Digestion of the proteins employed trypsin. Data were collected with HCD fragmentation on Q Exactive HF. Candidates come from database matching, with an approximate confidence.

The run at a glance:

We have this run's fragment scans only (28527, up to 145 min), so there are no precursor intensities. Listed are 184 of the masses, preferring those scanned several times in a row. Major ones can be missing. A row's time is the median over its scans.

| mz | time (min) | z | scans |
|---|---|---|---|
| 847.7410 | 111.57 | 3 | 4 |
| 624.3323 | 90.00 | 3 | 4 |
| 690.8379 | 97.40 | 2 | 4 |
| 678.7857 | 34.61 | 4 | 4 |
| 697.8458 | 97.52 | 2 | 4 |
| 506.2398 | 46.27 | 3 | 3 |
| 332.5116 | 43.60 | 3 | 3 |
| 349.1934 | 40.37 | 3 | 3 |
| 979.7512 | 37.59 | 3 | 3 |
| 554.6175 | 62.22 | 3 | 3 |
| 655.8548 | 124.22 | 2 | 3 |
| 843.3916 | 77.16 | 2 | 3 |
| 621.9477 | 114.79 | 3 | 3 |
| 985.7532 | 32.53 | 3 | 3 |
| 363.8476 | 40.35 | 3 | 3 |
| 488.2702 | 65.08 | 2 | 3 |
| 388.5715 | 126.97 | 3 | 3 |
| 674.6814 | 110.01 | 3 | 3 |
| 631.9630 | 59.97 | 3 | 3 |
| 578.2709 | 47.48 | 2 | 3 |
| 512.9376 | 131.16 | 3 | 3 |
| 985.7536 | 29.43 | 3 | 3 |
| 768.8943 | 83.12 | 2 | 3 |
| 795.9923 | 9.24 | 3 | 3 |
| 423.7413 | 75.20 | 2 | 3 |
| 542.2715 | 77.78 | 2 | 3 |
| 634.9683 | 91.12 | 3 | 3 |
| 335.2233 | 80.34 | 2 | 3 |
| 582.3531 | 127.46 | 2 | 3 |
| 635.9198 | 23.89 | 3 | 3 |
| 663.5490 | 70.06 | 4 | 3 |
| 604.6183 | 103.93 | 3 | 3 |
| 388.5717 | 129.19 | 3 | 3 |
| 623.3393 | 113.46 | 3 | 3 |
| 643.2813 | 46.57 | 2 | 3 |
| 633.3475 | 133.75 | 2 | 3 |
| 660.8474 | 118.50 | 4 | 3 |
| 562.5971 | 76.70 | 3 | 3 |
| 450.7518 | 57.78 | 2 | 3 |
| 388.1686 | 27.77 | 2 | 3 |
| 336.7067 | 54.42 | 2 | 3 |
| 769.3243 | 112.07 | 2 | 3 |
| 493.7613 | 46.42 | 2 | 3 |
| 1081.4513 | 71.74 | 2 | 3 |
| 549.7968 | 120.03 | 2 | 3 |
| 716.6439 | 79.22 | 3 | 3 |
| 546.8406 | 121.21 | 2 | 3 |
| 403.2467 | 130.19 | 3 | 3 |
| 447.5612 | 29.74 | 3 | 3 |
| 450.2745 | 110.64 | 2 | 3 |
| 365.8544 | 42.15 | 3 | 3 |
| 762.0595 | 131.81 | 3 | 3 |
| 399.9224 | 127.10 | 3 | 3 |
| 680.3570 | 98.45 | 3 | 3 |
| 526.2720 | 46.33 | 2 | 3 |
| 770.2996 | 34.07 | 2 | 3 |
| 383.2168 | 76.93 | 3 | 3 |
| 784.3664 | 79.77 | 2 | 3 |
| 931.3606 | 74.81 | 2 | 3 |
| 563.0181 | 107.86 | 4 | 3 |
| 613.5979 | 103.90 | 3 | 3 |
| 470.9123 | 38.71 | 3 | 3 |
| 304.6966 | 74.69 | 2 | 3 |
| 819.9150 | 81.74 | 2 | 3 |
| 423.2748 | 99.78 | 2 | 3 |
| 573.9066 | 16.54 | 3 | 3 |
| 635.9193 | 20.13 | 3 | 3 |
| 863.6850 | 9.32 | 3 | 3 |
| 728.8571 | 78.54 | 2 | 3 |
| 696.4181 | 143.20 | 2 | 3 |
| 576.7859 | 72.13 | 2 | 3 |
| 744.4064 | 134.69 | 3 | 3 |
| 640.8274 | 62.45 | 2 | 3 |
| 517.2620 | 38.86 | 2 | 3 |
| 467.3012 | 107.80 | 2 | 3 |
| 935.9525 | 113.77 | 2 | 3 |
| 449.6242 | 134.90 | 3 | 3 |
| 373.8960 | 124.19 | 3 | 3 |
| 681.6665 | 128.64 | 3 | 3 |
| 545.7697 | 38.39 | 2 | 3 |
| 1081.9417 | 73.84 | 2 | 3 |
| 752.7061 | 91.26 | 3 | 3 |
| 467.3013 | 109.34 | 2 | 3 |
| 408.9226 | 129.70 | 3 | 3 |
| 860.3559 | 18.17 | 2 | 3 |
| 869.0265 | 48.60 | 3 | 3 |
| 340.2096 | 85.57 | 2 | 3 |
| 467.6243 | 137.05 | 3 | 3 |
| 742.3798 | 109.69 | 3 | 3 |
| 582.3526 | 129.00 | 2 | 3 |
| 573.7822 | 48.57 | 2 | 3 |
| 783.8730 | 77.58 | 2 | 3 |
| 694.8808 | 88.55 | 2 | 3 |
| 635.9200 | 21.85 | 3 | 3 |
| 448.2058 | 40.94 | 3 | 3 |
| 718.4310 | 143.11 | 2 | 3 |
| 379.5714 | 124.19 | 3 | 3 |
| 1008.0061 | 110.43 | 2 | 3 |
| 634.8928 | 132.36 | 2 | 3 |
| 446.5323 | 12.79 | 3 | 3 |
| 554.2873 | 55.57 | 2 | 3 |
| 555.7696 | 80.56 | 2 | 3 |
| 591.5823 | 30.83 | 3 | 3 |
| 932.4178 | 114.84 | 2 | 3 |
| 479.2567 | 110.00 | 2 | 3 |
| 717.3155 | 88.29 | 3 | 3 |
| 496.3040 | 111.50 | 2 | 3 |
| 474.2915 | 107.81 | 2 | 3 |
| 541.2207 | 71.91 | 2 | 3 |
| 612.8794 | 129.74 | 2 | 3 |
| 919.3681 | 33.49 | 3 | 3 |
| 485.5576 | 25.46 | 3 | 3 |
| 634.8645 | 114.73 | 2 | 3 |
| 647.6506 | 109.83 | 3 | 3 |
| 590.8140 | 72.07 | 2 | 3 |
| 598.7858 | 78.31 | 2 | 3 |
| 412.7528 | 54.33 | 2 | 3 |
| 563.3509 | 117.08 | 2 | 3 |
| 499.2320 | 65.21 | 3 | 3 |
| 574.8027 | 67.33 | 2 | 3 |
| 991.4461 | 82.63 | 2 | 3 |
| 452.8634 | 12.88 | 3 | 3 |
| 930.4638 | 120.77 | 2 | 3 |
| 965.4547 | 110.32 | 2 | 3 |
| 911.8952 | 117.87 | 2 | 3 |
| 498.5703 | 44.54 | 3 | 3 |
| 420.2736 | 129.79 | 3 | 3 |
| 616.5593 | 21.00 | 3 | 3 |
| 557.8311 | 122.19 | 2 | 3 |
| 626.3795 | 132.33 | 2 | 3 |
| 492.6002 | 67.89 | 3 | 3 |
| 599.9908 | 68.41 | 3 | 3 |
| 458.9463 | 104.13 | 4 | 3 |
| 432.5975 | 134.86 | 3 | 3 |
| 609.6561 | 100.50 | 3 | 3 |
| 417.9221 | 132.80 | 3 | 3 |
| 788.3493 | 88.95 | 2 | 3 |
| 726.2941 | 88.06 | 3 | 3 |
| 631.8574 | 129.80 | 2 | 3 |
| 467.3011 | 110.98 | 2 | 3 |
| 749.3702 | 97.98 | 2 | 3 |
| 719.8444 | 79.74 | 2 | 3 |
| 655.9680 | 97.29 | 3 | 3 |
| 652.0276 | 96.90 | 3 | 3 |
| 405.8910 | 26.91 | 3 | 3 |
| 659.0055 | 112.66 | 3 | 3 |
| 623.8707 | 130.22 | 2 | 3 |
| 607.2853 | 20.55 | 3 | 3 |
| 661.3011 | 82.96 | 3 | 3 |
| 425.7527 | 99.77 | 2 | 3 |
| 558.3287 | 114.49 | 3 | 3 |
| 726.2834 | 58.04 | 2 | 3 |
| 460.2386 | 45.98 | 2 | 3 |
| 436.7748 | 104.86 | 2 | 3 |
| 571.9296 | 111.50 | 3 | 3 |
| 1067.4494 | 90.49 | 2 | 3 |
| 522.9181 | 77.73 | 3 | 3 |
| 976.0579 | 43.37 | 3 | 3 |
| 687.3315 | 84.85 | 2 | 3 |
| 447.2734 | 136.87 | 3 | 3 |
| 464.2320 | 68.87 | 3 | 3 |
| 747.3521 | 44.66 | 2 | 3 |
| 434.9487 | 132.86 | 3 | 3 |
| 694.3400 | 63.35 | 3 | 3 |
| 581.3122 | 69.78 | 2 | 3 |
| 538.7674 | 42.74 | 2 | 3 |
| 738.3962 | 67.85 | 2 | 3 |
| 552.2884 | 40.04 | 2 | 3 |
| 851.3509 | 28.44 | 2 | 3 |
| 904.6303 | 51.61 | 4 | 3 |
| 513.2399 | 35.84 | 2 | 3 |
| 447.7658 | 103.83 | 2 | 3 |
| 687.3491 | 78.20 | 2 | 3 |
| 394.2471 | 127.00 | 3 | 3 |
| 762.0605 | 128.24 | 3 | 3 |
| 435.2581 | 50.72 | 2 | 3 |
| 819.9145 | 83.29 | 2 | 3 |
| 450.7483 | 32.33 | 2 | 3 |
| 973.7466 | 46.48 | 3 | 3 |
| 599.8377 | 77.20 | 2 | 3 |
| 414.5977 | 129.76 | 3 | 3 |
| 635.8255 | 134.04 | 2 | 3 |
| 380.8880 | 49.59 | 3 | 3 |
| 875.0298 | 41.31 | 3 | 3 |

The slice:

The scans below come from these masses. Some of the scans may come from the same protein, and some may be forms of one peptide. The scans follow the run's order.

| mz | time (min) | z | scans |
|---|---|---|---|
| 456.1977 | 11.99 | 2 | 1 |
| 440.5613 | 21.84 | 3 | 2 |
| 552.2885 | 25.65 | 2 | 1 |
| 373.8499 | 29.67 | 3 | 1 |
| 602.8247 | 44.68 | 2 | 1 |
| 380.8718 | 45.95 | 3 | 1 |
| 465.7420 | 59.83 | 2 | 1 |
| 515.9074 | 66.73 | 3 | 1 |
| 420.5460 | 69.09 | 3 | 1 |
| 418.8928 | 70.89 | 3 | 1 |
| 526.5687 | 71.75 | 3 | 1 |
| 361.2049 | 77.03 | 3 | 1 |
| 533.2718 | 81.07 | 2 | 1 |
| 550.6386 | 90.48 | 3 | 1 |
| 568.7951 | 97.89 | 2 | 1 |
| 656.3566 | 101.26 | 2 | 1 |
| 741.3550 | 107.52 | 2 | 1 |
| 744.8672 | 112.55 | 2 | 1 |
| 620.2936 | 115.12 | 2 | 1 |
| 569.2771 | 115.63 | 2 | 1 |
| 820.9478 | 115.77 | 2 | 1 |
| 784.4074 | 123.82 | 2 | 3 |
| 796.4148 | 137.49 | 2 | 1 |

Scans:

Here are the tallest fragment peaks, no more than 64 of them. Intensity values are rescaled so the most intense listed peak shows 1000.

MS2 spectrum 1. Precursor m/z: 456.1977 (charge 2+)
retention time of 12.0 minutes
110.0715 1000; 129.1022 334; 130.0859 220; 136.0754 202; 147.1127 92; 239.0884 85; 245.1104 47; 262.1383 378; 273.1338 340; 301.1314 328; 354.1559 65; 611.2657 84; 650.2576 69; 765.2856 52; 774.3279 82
Annotated peaks: {"147.1127": "y1+", "262.1383": "y2+", "611.2657": "y5+", "774.3279": "y6+", "301.1314": "b2+", "650.2576": "b5+", "765.2856": "b6+", "129.1022": "y1-H2O+", "130.0859": "y1-NH3+", "245.1104": "y2-NH3+", "354.1559": "b3-H2O+", "273.1338": "a2+", "110.0715": "Imm-H", "136.0754": "Imm-Y"}
Hits:
- HYAYDDK | 98%

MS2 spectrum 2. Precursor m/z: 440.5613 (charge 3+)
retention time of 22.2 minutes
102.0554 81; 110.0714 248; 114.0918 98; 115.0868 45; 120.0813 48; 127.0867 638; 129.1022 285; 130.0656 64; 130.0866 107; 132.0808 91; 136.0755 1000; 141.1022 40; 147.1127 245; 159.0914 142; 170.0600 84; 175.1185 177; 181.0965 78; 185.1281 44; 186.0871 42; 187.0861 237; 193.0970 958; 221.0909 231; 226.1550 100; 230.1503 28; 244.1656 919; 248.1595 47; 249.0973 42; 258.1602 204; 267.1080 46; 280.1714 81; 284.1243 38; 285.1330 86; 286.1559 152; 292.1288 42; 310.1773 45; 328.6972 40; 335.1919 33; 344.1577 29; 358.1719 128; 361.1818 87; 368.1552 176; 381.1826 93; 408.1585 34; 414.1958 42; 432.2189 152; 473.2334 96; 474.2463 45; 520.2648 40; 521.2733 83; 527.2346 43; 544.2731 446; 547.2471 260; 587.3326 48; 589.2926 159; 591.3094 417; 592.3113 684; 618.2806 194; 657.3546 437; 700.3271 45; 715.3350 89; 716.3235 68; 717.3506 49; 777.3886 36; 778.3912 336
Annotated peaks: {"175.1185": "y1+", "361.1818": "y3+", "181.0965": "y3++", "432.2189": "y4+", "547.2471": "y5+", "618.2806": "y6+", "715.3350": "y7+", "358.1719": "y7++", "267.1080": "b2+", "344.1577": "y3-NH3+", "249.0973": "b2-H2O+", "474.2463": "b4-H2O+", "587.3326": "b5-H2O+", "102.0554": "a1+", "110.0714": "Imm-H"}
Hits:
- EHKPLPADAADR | 99%

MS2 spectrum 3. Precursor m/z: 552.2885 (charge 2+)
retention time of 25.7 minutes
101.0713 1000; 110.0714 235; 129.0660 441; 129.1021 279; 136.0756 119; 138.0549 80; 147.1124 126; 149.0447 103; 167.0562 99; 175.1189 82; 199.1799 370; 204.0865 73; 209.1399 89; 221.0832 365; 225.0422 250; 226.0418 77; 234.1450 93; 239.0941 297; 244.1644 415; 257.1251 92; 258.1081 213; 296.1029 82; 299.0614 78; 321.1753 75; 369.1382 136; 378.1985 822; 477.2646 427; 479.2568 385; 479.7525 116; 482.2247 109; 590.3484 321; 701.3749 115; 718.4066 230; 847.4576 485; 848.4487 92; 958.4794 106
Annotated peaks: {"147.1124": "y1+", "234.1450": "y2+", "321.1753": "y3+", "378.1985": "y4+", "477.2646": "y5+", "590.3484": "y6+", "718.4066": "y7+", "847.4576": "y8+", "129.0660": "b2+", "257.1251": "b3+", "129.1021": "y1-H2O+", "701.3749": "y7-NH3+", "958.4794": "y9-NH3+", "479.2568": "y9-H2O++", "479.7525": "y9-NH3++", "369.1382": "b4-NH3+", "101.0713": "a2+", "258.1081": "internal QE"}
Hits:
- GAQEQLVGSSK | 99%

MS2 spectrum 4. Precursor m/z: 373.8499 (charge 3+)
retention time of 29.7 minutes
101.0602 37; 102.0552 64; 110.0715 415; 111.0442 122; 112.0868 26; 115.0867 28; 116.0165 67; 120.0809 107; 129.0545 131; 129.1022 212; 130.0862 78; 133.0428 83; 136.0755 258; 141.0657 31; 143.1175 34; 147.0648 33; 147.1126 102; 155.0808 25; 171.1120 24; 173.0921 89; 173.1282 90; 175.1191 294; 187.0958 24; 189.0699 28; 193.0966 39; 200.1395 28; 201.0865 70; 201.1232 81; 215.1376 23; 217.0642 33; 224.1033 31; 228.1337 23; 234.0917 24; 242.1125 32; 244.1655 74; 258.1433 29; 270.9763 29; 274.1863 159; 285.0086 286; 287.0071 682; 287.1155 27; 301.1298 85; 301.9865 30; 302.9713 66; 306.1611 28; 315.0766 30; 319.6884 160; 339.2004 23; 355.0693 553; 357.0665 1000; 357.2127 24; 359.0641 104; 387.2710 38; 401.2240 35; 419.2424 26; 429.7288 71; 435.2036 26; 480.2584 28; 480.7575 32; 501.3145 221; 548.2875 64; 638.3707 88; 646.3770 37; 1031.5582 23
Annotated peaks: {"175.1191": "y1+", "274.1863": "y2+", "387.2710": "y3+", "501.3145": "y4+", "638.3707": "y5+", "319.6884": "y5++", "401.2240": "y6++", "429.7288": "y7++", "480.2584": "y8++", "133.0428": "a1+", "234.0917": "a2+", "110.0715": "Imm-H", "112.0868": "Imm-R-NH3", "136.0755": "Imm-Y", "480.7575": "y8++ 13C"}
Hits:
- C(+57.02)TGYHNIVR | 99%

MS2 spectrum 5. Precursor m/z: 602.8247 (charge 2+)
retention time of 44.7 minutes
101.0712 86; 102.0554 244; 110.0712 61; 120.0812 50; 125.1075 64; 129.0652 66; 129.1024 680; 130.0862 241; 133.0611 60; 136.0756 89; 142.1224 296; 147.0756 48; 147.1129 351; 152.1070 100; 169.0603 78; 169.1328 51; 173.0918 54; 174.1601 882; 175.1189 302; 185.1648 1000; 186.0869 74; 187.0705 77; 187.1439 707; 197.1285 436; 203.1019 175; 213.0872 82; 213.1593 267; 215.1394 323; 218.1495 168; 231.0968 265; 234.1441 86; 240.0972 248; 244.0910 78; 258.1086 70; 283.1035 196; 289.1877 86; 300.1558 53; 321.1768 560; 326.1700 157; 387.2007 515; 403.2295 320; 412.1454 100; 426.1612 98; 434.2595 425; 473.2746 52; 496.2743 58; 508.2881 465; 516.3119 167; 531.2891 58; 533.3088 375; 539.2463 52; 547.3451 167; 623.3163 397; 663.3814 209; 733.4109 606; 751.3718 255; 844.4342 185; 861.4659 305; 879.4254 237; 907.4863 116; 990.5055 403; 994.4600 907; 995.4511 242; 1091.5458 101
Annotated peaks: {"147.1129": "y1+", "234.1441": "y2+", "321.1768": "y3+", "434.2595": "y4+", "547.3451": "y5+", "733.4109": "y7+", "861.4659": "y8+", "990.5055": "y9+", "1091.5458": "y10+", "215.1394": "b2+", "129.1024": "y1-H2O+", "130.0862": "y1-NH3+", "844.4342": "y8-NH3+", "197.1285": "b2-H2O+", "326.1700": "b3-H2O+", "187.1439": "a2+", "300.1558": "internal GEI", "101.0712": "Imm-Q", "102.0554": "Imm-E"}
Hits:
- LTEQGEIISSK | 99%

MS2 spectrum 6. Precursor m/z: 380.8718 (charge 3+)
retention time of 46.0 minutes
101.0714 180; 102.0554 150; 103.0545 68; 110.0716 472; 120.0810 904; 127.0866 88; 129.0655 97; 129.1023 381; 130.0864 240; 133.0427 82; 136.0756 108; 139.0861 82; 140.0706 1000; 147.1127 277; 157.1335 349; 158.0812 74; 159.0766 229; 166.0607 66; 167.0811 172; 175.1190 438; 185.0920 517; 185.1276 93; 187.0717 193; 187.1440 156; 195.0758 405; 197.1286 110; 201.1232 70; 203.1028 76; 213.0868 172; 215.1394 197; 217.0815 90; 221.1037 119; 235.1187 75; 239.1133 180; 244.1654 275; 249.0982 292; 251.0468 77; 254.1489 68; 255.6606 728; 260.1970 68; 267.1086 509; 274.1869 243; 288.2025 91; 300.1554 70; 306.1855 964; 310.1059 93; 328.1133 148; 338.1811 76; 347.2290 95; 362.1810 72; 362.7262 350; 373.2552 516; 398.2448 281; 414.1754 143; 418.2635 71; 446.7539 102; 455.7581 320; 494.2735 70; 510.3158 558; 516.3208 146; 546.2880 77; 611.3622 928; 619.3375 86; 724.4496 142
Annotated peaks: {"175.1190": "y1+", "274.1869": "y2+", "373.2552": "y3+", "510.3158": "y4+", "255.6606": "y4++", "611.3622": "y5+", "306.1855": "y5++", "724.4496": "y6+", "362.7262": "y6++", "398.2448": "y7++", "455.7581": "y8++", "446.7539": "y8-H2O++", "213.0868": "b2-H2O+", "328.1133": "b3-H2O+", "102.0554": "a1+", "203.1028": "a2+", "157.1335": "internal AI-CO", "159.0766": "internal DA-CO", "185.1276": "internal AI", "187.0717": "internal DA", "187.1440": "internal IT-CO", "197.1286": "internal IT-H2O", "215.1394": "internal IT", "217.0815": "internal TD", "221.1037": "internal TH-H2O", "239.1133": "internal TH", "300.1554": "internal DAI", "338.1811": "internal THV", "110.0716": "Imm-H"}
Hits:
- ETDAITHVVR | 99%

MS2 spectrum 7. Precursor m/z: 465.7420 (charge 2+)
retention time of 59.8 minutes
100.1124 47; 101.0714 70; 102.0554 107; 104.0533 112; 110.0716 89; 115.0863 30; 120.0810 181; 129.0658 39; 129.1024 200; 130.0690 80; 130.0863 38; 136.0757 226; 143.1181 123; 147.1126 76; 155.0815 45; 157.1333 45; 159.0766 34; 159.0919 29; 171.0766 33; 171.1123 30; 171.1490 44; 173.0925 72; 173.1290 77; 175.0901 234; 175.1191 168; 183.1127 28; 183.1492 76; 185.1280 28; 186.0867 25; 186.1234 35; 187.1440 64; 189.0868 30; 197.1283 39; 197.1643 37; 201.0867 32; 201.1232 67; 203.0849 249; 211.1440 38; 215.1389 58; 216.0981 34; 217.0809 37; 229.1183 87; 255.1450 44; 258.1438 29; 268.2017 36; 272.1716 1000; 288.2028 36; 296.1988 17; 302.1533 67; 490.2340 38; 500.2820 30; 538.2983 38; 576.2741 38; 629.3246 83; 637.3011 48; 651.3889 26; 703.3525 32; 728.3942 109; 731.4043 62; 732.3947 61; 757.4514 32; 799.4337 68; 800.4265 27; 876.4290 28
Annotated peaks: {"175.1191": "y1+", "272.1716": "y2+", "500.2820": "y4+", "629.3246": "y5+", "728.3942": "y6+", "799.4337": "y7+", "203.0849": "b2+", "302.1533": "b3+", "255.1450": "y2-NH3+", "175.0901": "a2+", "143.1181": "internal AV-CO", "171.1123": "internal AV", "201.1232": "internal VE-CO", "229.1183": "internal VE", "102.0554": "Imm-E", "104.0533": "Imm-M"}
Hits:
- MAVEIDPR | 90%

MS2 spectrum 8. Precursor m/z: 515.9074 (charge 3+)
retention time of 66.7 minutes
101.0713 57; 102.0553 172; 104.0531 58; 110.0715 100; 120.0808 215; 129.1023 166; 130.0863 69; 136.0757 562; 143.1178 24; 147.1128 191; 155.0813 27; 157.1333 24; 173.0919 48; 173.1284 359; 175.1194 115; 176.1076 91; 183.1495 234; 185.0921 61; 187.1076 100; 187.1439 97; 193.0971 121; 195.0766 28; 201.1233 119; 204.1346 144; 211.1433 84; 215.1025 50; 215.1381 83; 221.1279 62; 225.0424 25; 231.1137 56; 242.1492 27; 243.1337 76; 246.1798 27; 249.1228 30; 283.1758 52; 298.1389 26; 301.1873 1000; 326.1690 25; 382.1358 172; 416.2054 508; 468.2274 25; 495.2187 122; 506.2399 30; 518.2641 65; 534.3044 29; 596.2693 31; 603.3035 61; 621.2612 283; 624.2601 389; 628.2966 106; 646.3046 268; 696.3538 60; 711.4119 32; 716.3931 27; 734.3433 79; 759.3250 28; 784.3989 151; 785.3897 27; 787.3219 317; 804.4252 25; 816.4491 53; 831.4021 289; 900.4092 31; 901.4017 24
Annotated peaks: {"147.1128": "y1+", "204.1346": "y2+", "301.1873": "y3+", "646.3046": "y6+", "382.1358": "b3+", "495.2187": "b4+", "624.2601": "b5+", "787.3219": "b6+", "900.4092": "b7+", "129.1023": "y1-H2O+", "130.0863": "y1-NH3+", "187.1076": "y2-NH3+", "283.1758": "y3-H2O+", "628.2966": "y6-H2O+", "596.2693": "a5+", "155.0813": "internal PG", "215.1381": "internal LE-CO", "243.1337": "internal LE", "102.0553": "Imm-E", "110.0715": "Imm-H", "136.0757": "Imm-Y"}
Hits:
- DEHLEYLETDPGK | 99%

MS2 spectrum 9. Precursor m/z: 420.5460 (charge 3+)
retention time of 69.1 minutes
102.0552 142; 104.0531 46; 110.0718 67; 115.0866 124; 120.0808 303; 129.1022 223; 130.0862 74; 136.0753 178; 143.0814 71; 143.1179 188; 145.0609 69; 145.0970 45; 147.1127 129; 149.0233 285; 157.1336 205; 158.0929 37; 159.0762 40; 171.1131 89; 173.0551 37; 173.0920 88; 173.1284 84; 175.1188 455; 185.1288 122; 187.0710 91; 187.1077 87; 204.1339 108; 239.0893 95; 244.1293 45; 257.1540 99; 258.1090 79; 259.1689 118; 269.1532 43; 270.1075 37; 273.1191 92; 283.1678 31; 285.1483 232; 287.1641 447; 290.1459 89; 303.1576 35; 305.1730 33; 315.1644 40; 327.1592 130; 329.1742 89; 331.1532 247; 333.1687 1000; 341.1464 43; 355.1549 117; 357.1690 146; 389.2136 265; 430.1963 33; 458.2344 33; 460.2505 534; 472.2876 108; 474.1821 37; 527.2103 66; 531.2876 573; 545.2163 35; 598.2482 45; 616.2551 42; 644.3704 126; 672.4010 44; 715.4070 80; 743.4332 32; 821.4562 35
Annotated peaks: {"175.1188": "y1+", "290.1459": "y2+", "389.2136": "y3+", "460.2505": "y4+", "531.2876": "y5+", "644.3704": "y6+", "715.4070": "y7+", "173.0551": "b2+", "474.1821": "b5+", "545.2163": "b6+", "616.2551": "b7+", "158.0929": "y1-NH3+", "273.1191": "y2-NH3+", "527.2103": "b6-H2O+", "598.2482": "b7-H2O+", "145.0609": "a2+", "244.1293": "internal TAA", "315.1644": "internal TAAA", "102.0552": "Imm-E"}
Hits:
- DGETAAALAAVDR | 99%

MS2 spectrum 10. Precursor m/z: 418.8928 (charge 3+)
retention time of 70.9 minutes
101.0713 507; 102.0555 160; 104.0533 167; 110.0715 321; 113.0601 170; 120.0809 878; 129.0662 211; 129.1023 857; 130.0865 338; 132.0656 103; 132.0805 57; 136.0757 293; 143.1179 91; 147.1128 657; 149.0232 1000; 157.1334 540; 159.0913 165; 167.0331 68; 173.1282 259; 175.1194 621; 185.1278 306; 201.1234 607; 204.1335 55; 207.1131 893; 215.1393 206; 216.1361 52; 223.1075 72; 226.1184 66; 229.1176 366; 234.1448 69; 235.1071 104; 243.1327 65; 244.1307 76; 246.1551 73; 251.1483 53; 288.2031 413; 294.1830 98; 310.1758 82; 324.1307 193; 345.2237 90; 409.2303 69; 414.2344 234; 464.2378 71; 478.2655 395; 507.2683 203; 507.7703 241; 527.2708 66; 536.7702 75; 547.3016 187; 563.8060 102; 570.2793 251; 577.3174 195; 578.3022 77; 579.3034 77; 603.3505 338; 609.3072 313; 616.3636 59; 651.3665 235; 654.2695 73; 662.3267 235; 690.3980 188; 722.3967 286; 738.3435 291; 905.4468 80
Annotated peaks: {"147.1128": "y1+", "234.1448": "y2+", "464.2378": "y4+", "577.3174": "y5+", "690.3980": "y6+", "414.2344": "y7++", "507.2683": "y9++", "563.8060": "y10++", "129.0662": "b2+", "129.1023": "y1-H2O+", "130.0865": "y1-NH3+", "216.1361": "y2-H2O+", "101.0713": "a2+", "102.0555": "Imm-E", "110.0715": "Imm-H", "507.7703": "y9++ 13C"}
Hits:
- GALADHILETSK | 99%

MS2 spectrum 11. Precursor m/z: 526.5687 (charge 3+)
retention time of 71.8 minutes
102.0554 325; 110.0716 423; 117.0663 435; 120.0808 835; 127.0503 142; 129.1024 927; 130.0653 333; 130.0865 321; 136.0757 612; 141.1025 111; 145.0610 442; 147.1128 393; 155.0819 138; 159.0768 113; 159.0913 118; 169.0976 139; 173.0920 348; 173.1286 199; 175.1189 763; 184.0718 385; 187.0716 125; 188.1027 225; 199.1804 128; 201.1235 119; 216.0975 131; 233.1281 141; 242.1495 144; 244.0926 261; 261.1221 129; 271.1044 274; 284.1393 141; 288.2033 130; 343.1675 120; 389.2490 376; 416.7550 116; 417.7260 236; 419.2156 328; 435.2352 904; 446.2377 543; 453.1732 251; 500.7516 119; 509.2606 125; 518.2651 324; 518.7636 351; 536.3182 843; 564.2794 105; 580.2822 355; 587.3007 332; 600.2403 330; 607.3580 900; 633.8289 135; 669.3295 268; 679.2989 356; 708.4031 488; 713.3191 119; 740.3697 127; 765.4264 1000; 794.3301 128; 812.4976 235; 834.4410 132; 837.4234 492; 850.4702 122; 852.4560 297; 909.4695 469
Annotated peaks: -
Hits: no reliable match

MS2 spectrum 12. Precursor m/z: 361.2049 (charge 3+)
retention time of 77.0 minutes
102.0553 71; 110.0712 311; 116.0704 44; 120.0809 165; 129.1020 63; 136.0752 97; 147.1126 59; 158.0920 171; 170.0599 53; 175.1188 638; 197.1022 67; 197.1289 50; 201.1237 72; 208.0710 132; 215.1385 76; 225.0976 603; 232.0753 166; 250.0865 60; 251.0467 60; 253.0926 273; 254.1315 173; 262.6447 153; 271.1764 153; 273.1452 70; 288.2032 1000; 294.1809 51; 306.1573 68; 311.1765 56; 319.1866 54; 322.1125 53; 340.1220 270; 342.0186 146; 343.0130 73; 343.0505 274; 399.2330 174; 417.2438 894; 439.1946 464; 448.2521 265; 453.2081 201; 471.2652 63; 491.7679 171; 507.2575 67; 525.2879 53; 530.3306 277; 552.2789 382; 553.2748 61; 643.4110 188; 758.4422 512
Annotated peaks: {"175.1188": "y1+", "288.2032": "y2+", "417.2438": "y3+", "530.3306": "y4+", "643.4110": "y5+", "758.4422": "y6+", "448.2521": "y7++", "491.7679": "y8++", "439.1946": "b4+", "552.2789": "b5+", "158.0920": "y1-NH3+", "271.1764": "y2-NH3+", "399.2330": "y3-H2O+", "306.1573": "b3-H2O+", "197.1022": "internal SH-CO", "225.0976": "internal SH", "253.0926": "internal HD", "453.2081": "internal SHDL", "102.0553": "Imm-E", "110.0712": "Imm-H"}
Hits:
- VSHDLLELR | 99%

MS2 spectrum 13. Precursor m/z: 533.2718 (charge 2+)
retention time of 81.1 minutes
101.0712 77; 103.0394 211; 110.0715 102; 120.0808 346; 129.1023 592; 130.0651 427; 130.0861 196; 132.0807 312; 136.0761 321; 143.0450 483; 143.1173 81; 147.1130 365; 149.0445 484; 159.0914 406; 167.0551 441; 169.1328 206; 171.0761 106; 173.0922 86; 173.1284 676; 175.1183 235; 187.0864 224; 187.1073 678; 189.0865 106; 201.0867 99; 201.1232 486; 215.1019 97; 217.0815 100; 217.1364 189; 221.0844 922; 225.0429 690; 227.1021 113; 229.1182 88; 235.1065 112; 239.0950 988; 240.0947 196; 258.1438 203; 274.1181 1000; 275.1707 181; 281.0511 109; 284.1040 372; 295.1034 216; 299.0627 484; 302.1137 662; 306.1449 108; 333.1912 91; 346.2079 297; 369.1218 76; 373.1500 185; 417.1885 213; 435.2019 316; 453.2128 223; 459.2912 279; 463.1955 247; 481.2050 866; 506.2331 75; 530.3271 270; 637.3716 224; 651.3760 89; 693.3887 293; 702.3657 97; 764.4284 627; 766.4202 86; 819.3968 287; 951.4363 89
Annotated peaks: {"147.1130": "y1+", "275.1707": "y2+", "346.2079": "y3+", "459.2912": "y4+", "530.3271": "y5+", "693.3887": "y6+", "764.4284": "y7+", "302.1137": "b2+", "373.1500": "b3+", "129.1023": "y1-H2O+", "130.0861": "y1-NH3+", "258.1438": "y2-NH3+", "284.1040": "b2-H2O+", "274.1181": "a2+", "306.1449": "internal AYA", "101.0712": "Imm-Q", "136.0761": "Imm-Y", "159.0914": "Imm-W"}
Hits:
- DWAYALAQK | 99%

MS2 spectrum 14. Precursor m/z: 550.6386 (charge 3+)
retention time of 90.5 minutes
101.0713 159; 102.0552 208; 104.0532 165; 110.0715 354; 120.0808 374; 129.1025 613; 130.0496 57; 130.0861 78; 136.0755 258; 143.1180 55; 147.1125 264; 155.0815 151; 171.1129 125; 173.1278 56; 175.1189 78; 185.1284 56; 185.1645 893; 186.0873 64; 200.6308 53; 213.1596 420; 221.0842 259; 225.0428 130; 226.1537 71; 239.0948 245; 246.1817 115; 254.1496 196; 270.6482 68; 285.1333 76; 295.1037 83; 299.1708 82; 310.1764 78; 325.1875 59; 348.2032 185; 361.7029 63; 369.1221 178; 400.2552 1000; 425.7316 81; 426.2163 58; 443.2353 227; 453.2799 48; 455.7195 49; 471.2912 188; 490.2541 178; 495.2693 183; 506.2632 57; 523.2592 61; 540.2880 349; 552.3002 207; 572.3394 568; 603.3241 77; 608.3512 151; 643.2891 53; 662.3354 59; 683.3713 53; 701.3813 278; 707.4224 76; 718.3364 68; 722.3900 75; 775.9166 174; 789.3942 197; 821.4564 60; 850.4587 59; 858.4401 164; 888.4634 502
Annotated peaks: {"147.1125": "y1+", "246.1817": "y2+", "400.2552": "y4+", "200.6308": "y4++", "471.2912": "y5+", "572.3394": "y6+", "701.3813": "y7+", "775.9166": "y14++", "707.4224": "b6+", "129.1025": "y1-H2O+", "130.0861": "y1-NH3+", "683.3713": "y7-H2O+", "662.3354": "y12-NH3++", "254.1496": "internal PGV", "325.1875": "internal APGV", "348.2032": "internal PLH", "495.2693": "internal PLHF", "608.3512": "internal PLHFL", "101.0713": "Imm-Q", "102.0552": "Imm-E", "110.0715": "Imm-H", "120.0808": "Imm-F"}
Hits:
- VPLHFLNQETAPGVK | 99%

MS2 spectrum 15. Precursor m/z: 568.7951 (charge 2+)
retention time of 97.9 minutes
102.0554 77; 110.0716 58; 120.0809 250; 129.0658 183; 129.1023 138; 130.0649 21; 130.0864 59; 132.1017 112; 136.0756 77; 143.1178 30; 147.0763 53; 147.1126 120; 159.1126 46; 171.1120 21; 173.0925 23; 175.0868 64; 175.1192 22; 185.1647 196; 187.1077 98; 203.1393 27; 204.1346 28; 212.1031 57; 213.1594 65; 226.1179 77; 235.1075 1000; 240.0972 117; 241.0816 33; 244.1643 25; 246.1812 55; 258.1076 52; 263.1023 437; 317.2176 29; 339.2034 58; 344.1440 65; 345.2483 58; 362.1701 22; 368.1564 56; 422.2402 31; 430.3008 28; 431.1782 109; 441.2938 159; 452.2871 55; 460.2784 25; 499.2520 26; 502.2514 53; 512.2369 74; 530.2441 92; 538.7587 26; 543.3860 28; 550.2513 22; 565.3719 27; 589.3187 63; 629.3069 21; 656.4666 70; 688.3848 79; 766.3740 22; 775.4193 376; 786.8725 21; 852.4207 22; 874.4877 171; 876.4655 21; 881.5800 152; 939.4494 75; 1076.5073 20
Annotated peaks: {"147.1126": "y1+", "246.1812": "y2+", "345.2483": "y3+", "460.2784": "y4+", "589.3187": "y5+", "688.3848": "y6+", "775.4193": "y7+", "874.4877": "y8+", "263.1023": "b2+", "362.1701": "b3+", "129.1023": "y1-H2O+", "130.0864": "y1-NH3+", "235.1075": "a2+", "159.1126": "internal VS-CO", "187.1077": "internal VS", "344.1440": "internal VED", "431.1782": "internal SVED", "102.0554": "Imm-E", "120.0809": "Imm-F"}
Hits:
- DFVSVEDVVK | 99%

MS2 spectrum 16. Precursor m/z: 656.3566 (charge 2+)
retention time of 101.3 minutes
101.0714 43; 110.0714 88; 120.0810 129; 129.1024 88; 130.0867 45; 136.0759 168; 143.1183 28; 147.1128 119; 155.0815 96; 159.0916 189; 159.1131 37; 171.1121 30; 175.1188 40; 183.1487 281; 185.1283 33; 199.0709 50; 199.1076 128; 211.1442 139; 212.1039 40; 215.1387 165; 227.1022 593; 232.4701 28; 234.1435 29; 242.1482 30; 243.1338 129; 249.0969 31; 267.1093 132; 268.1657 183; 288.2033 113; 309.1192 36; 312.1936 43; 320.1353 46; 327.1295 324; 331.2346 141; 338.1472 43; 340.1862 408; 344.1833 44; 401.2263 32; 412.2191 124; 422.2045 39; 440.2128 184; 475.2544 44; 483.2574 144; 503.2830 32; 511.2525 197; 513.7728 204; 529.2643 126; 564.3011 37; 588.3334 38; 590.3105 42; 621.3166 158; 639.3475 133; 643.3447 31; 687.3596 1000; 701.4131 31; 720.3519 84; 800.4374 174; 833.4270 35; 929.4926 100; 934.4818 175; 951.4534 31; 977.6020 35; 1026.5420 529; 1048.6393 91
Annotated peaks: {"175.1188": "y1+", "590.3105": "y6+", "687.3596": "y7+", "344.1833": "y7++", "800.4374": "y8+", "929.4926": "y9+", "1026.5420": "y10+", "513.7728": "y10++", "155.0815": "b2-H2O+", "268.1657": "b3-H2O+", "312.1936": "internal TLP", "340.1862": "internal LPE"}
Hits:
- ATLPELPAAMAAR | 99%

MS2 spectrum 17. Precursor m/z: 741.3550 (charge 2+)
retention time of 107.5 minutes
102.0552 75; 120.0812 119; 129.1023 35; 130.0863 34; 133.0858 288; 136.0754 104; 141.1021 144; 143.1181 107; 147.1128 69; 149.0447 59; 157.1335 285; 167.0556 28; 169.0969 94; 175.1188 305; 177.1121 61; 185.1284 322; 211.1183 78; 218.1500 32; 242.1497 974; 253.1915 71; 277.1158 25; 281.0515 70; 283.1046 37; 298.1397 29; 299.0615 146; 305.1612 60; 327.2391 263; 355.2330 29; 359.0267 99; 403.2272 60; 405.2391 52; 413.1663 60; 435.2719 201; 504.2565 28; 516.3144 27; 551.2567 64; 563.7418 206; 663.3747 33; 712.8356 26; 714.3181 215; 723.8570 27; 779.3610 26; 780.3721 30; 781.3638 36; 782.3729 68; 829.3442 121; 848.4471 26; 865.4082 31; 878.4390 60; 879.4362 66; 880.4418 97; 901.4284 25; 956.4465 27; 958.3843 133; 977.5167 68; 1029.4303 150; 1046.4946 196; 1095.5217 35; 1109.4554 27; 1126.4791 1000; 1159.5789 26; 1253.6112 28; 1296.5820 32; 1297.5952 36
Annotated peaks: {"175.1188": "y1+", "551.2567": "y4+", "714.3181": "y5+", "829.3442": "y6+", "958.3843": "y7+", "1029.4303": "y8+", "1126.4791": "y9+", "563.7418": "y9++", "1296.5820": "y11+", "185.1284": "b2+", "242.1497": "b3+", "355.2330": "b4+", "1109.4554": "y9-NH3+", "157.1335": "a2+", "327.2391": "a4+", "141.1021": "internal PA-CO", "169.0969": "internal PA", "298.1397": "internal PAE", "413.1663": "internal PAED", "102.0552": "Imm-E", "120.0812": "Imm-F", "136.0754": "Imm-Y", "1297.5952": "y11+ 13C"}
Hits:
- ALGLPAEDYFNDR at M+1 | 99%

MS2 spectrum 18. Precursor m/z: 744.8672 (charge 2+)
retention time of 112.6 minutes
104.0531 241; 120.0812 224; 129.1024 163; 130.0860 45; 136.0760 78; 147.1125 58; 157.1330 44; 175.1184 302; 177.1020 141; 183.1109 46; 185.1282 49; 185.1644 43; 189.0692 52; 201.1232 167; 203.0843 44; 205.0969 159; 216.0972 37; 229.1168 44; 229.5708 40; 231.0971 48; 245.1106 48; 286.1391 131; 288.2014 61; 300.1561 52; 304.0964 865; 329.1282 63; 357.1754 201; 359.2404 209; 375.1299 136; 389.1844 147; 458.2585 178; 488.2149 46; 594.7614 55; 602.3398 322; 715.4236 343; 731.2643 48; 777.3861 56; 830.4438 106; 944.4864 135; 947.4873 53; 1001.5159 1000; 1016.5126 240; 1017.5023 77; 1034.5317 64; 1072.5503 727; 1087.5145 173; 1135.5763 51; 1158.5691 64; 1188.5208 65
Annotated peaks: {"175.1184": "y1+", "288.2014": "y2+", "359.2404": "y3+", "602.3398": "y5+", "715.4236": "y6+", "830.4438": "y7+", "944.4864": "y8+", "1001.5159": "y9+", "1072.5503": "y10+", "189.0692": "b2+", "304.0964": "b3+", "488.2149": "b5+", "157.1330": "internal LA-CO", "185.1282": "internal LA", "201.1232": "internal DL-CO", "229.1168": "internal DL", "286.1391": "internal GDL", "300.1561": "internal DLA", "357.1754": "internal GDLA", "104.0531": "Imm-M"}
Hits:
- MGDLAGNDIGWAIR | 99%

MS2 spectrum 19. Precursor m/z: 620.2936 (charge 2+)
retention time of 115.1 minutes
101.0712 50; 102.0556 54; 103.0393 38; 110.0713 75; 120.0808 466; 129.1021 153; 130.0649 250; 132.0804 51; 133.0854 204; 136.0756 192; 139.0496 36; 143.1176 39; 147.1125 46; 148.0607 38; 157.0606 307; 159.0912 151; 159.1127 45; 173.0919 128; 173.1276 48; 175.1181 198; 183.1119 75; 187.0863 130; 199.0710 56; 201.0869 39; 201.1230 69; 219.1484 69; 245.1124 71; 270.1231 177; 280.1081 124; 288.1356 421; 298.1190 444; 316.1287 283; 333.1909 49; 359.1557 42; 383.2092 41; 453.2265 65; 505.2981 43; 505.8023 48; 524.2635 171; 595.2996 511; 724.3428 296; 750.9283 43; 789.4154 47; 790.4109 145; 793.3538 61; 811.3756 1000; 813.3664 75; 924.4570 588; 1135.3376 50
Annotated peaks: {"175.1181": "y1+", "453.2265": "y3+", "524.2635": "y4+", "595.2996": "y5+", "724.3428": "y6+", "811.3756": "y7+", "924.4570": "y8+", "316.1287": "b2+", "298.1190": "b2-H2O+", "102.0556": "a1+", "288.1356": "a2+", "173.0919": "internal EA-CO", "173.1276": "internal LS-CO", "183.1119": "internal LS-H2O", "201.0869": "internal EA", "201.1230": "internal LS", "359.1557": "internal SEAA", "120.0808": "Imm-F", "159.0912": "Imm-W"}
Hits:
- EWLSEAAFMR | 99%

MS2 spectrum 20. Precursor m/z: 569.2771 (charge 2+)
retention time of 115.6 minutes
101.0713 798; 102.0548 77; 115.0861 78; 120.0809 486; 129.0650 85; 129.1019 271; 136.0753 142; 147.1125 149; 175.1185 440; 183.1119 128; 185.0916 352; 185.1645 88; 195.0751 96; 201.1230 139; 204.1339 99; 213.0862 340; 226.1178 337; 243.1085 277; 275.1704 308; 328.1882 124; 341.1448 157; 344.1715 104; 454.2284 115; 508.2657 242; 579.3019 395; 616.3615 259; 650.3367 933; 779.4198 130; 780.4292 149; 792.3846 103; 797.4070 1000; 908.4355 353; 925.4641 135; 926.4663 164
Annotated peaks: {"175.1185": "y1+", "508.2657": "y3+", "579.3019": "y4+", "650.3367": "y5+", "797.4070": "y6+", "925.4641": "y7+", "213.0862": "b2+", "341.1448": "b3+", "344.1715": "y2-NH3+", "908.4355": "y7-NH3+", "195.0751": "b2-H2O+", "185.0916": "a2+", "226.1178": "internal PQ", "101.0713": "Imm-Q", "120.0809": "Imm-F"}
Hits:
- DPQFAAFWR | 99%

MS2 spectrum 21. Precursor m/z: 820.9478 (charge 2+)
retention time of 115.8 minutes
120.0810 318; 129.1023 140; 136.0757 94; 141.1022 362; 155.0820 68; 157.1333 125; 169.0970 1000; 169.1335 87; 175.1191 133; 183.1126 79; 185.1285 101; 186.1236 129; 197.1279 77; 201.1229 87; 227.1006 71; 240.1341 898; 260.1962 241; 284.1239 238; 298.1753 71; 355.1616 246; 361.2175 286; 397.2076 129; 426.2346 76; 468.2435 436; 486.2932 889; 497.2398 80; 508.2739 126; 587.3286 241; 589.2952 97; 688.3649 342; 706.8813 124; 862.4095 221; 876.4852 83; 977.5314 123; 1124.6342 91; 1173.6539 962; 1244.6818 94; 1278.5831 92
Annotated peaks: {"260.1962": "y2+", "486.2932": "y4+", "876.4852": "y7+", "977.5314": "y8+", "1173.6539": "y10+", "587.3286": "y10++", "1244.6818": "y11+", "706.8813": "y13++", "397.2076": "b4+", "468.2435": "b5+", "129.1023": "y1-H2O+", "201.1229": "a2+", "298.1753": "a3+", "240.1341": "internal PAA", "284.1239": "internal DPA", "355.1616": "internal DPAA", "426.2346": "internal PVTQ", "589.2952": "internal PVTQY", "688.3649": "internal PVTQYV", "136.0757": "Imm-Y"}
Hits:
- LDPAAPVTQYVPELK | 99%

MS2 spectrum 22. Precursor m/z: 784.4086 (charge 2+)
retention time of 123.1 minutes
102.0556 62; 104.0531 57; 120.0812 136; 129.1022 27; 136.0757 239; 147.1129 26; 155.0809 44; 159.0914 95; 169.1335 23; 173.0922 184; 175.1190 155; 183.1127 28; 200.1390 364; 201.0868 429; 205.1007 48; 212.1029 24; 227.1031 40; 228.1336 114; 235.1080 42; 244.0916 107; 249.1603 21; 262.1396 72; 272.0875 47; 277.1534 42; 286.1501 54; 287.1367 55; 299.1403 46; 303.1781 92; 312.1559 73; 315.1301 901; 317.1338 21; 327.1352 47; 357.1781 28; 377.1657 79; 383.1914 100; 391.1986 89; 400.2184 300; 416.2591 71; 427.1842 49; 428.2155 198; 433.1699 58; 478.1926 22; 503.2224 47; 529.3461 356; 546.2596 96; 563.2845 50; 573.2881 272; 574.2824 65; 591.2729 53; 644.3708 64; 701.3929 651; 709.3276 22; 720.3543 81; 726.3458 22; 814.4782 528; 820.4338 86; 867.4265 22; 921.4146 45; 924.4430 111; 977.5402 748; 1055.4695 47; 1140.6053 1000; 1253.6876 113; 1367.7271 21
Annotated peaks: {"175.1190": "y1+", "303.1781": "y2+", "416.2591": "y3+", "529.3461": "y4+", "644.3708": "y5+", "701.3929": "y6+", "814.4782": "y7+", "977.5402": "y8+", "1140.6053": "y9+", "1253.6876": "y10+", "1367.7271": "y11+", "201.0868": "b2+", "315.1301": "b3+", "428.2155": "b4+", "591.2729": "b5+", "867.4265": "b7+", "924.4430": "b8+", "286.1501": "y2-NH3+", "173.0922": "a2+", "287.1367": "a3+", "400.2184": "a4+", "563.2845": "a5+", "200.1390": "internal NI-CO", "228.1336": "internal NI", "244.0916": "internal EN", "249.1603": "internal IY-CO", "277.1534": "internal IY", "299.1403": "internal YY-CO", "327.1352": "internal YY", "357.1781": "internal ENI", "391.1986": "internal NIY", "102.0556": "Imm-E", "136.0757": "Imm-Y"}
Hits:
- AENIYYIGDLIQR | 99%

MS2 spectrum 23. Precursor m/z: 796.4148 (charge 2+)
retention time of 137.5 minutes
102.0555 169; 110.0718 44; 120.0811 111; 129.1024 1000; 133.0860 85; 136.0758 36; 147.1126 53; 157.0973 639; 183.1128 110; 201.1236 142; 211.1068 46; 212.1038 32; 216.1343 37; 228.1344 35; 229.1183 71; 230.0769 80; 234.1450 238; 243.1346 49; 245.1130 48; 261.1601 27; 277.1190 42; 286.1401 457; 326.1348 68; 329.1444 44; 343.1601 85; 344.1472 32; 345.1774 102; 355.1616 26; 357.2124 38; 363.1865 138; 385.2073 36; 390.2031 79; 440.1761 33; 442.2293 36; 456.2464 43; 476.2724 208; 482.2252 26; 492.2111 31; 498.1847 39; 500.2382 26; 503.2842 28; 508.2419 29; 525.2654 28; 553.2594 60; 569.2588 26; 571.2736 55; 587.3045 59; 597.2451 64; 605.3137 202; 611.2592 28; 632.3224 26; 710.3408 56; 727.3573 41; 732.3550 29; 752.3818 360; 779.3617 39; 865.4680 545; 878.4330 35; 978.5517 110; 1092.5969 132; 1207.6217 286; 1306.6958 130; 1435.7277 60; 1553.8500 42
Annotated peaks: {"147.1126": "y1+", "234.1450": "y2+", "363.1865": "y3+", "476.2724": "y4+", "605.3137": "y5+", "752.3818": "y6+", "865.4680": "y7+", "978.5517": "y8+", "1092.5969": "y9+", "1207.6217": "y10+", "1306.6958": "y11+", "1435.7277": "y12+", "157.0973": "b2+", "286.1401": "b3+", "385.2073": "b4+", "500.2382": "b5+", "727.3573": "b7+", "216.1343": "y2-H2O+", "345.1774": "y3-H2O+", "587.3045": "y5-H2O+", "482.2252": "b5-H2O+", "597.2451": "b6-NH3+", "710.3408": "b7-NH3+", "129.1024": "a2+", "357.2124": "a4+", "201.1236": "internal VE-CO", "211.1068": "internal VE-H2O", "228.1344": "internal NI", "229.1183": "internal VE", "230.0769": "internal DN", "243.1346": "internal EL", "261.1601": "internal LF", "277.1190": "internal FE", "326.1348": "internal EVD-H2O", "329.1444": "internal VDN", "343.1601": "internal DNI", "344.1472": "internal EVD", "390.2031": "internal LFE", "442.2293": "internal VDNI", "456.2464": "internal DNIL", "503.2842": "internal ILFE", "102.0555": "Imm-E", "120.0811": "Imm-F"}
Hits:
- GVEVDNILFELESK | 99%

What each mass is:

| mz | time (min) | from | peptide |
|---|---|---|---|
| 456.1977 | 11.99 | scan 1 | HYAYDDK |
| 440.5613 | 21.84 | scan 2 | EHKPLPADAADR |
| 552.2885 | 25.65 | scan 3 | GAQEQLVGSSK |
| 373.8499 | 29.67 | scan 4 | C(+57.02)TGYHNIVR |
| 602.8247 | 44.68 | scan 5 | LTEQGEIISSK |
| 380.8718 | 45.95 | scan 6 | ETDAITHVVR |
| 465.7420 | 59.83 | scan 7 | MAVEIDPR |
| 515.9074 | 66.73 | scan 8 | DEHLEYLETDPGK |
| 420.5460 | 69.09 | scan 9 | DGETAAALAAVDR |
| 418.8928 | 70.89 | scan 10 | GALADHILETSK |
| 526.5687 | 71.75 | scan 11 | unassigned |
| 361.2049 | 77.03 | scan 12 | VSHDLLELR |
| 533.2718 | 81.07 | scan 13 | DWAYALAQK |
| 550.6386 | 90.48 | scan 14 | VPLHFLNQETAPGVK |
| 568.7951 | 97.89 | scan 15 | DFVSVEDVVK |
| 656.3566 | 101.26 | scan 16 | ATLPELPAAMAAR |
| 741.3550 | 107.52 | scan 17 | ALGLPAEDYFNDR at M+1 |
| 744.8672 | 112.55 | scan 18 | MGDLAGNDIGWAIR |
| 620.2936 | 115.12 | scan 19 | EWLSEAAFMR |
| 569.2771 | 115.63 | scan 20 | DPQFAAFWR |
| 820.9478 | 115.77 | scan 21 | LDPAAPVTQYVPELK |
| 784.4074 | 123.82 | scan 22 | AENIYYIGDLIQR |
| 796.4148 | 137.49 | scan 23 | GVEVDNILFELESK |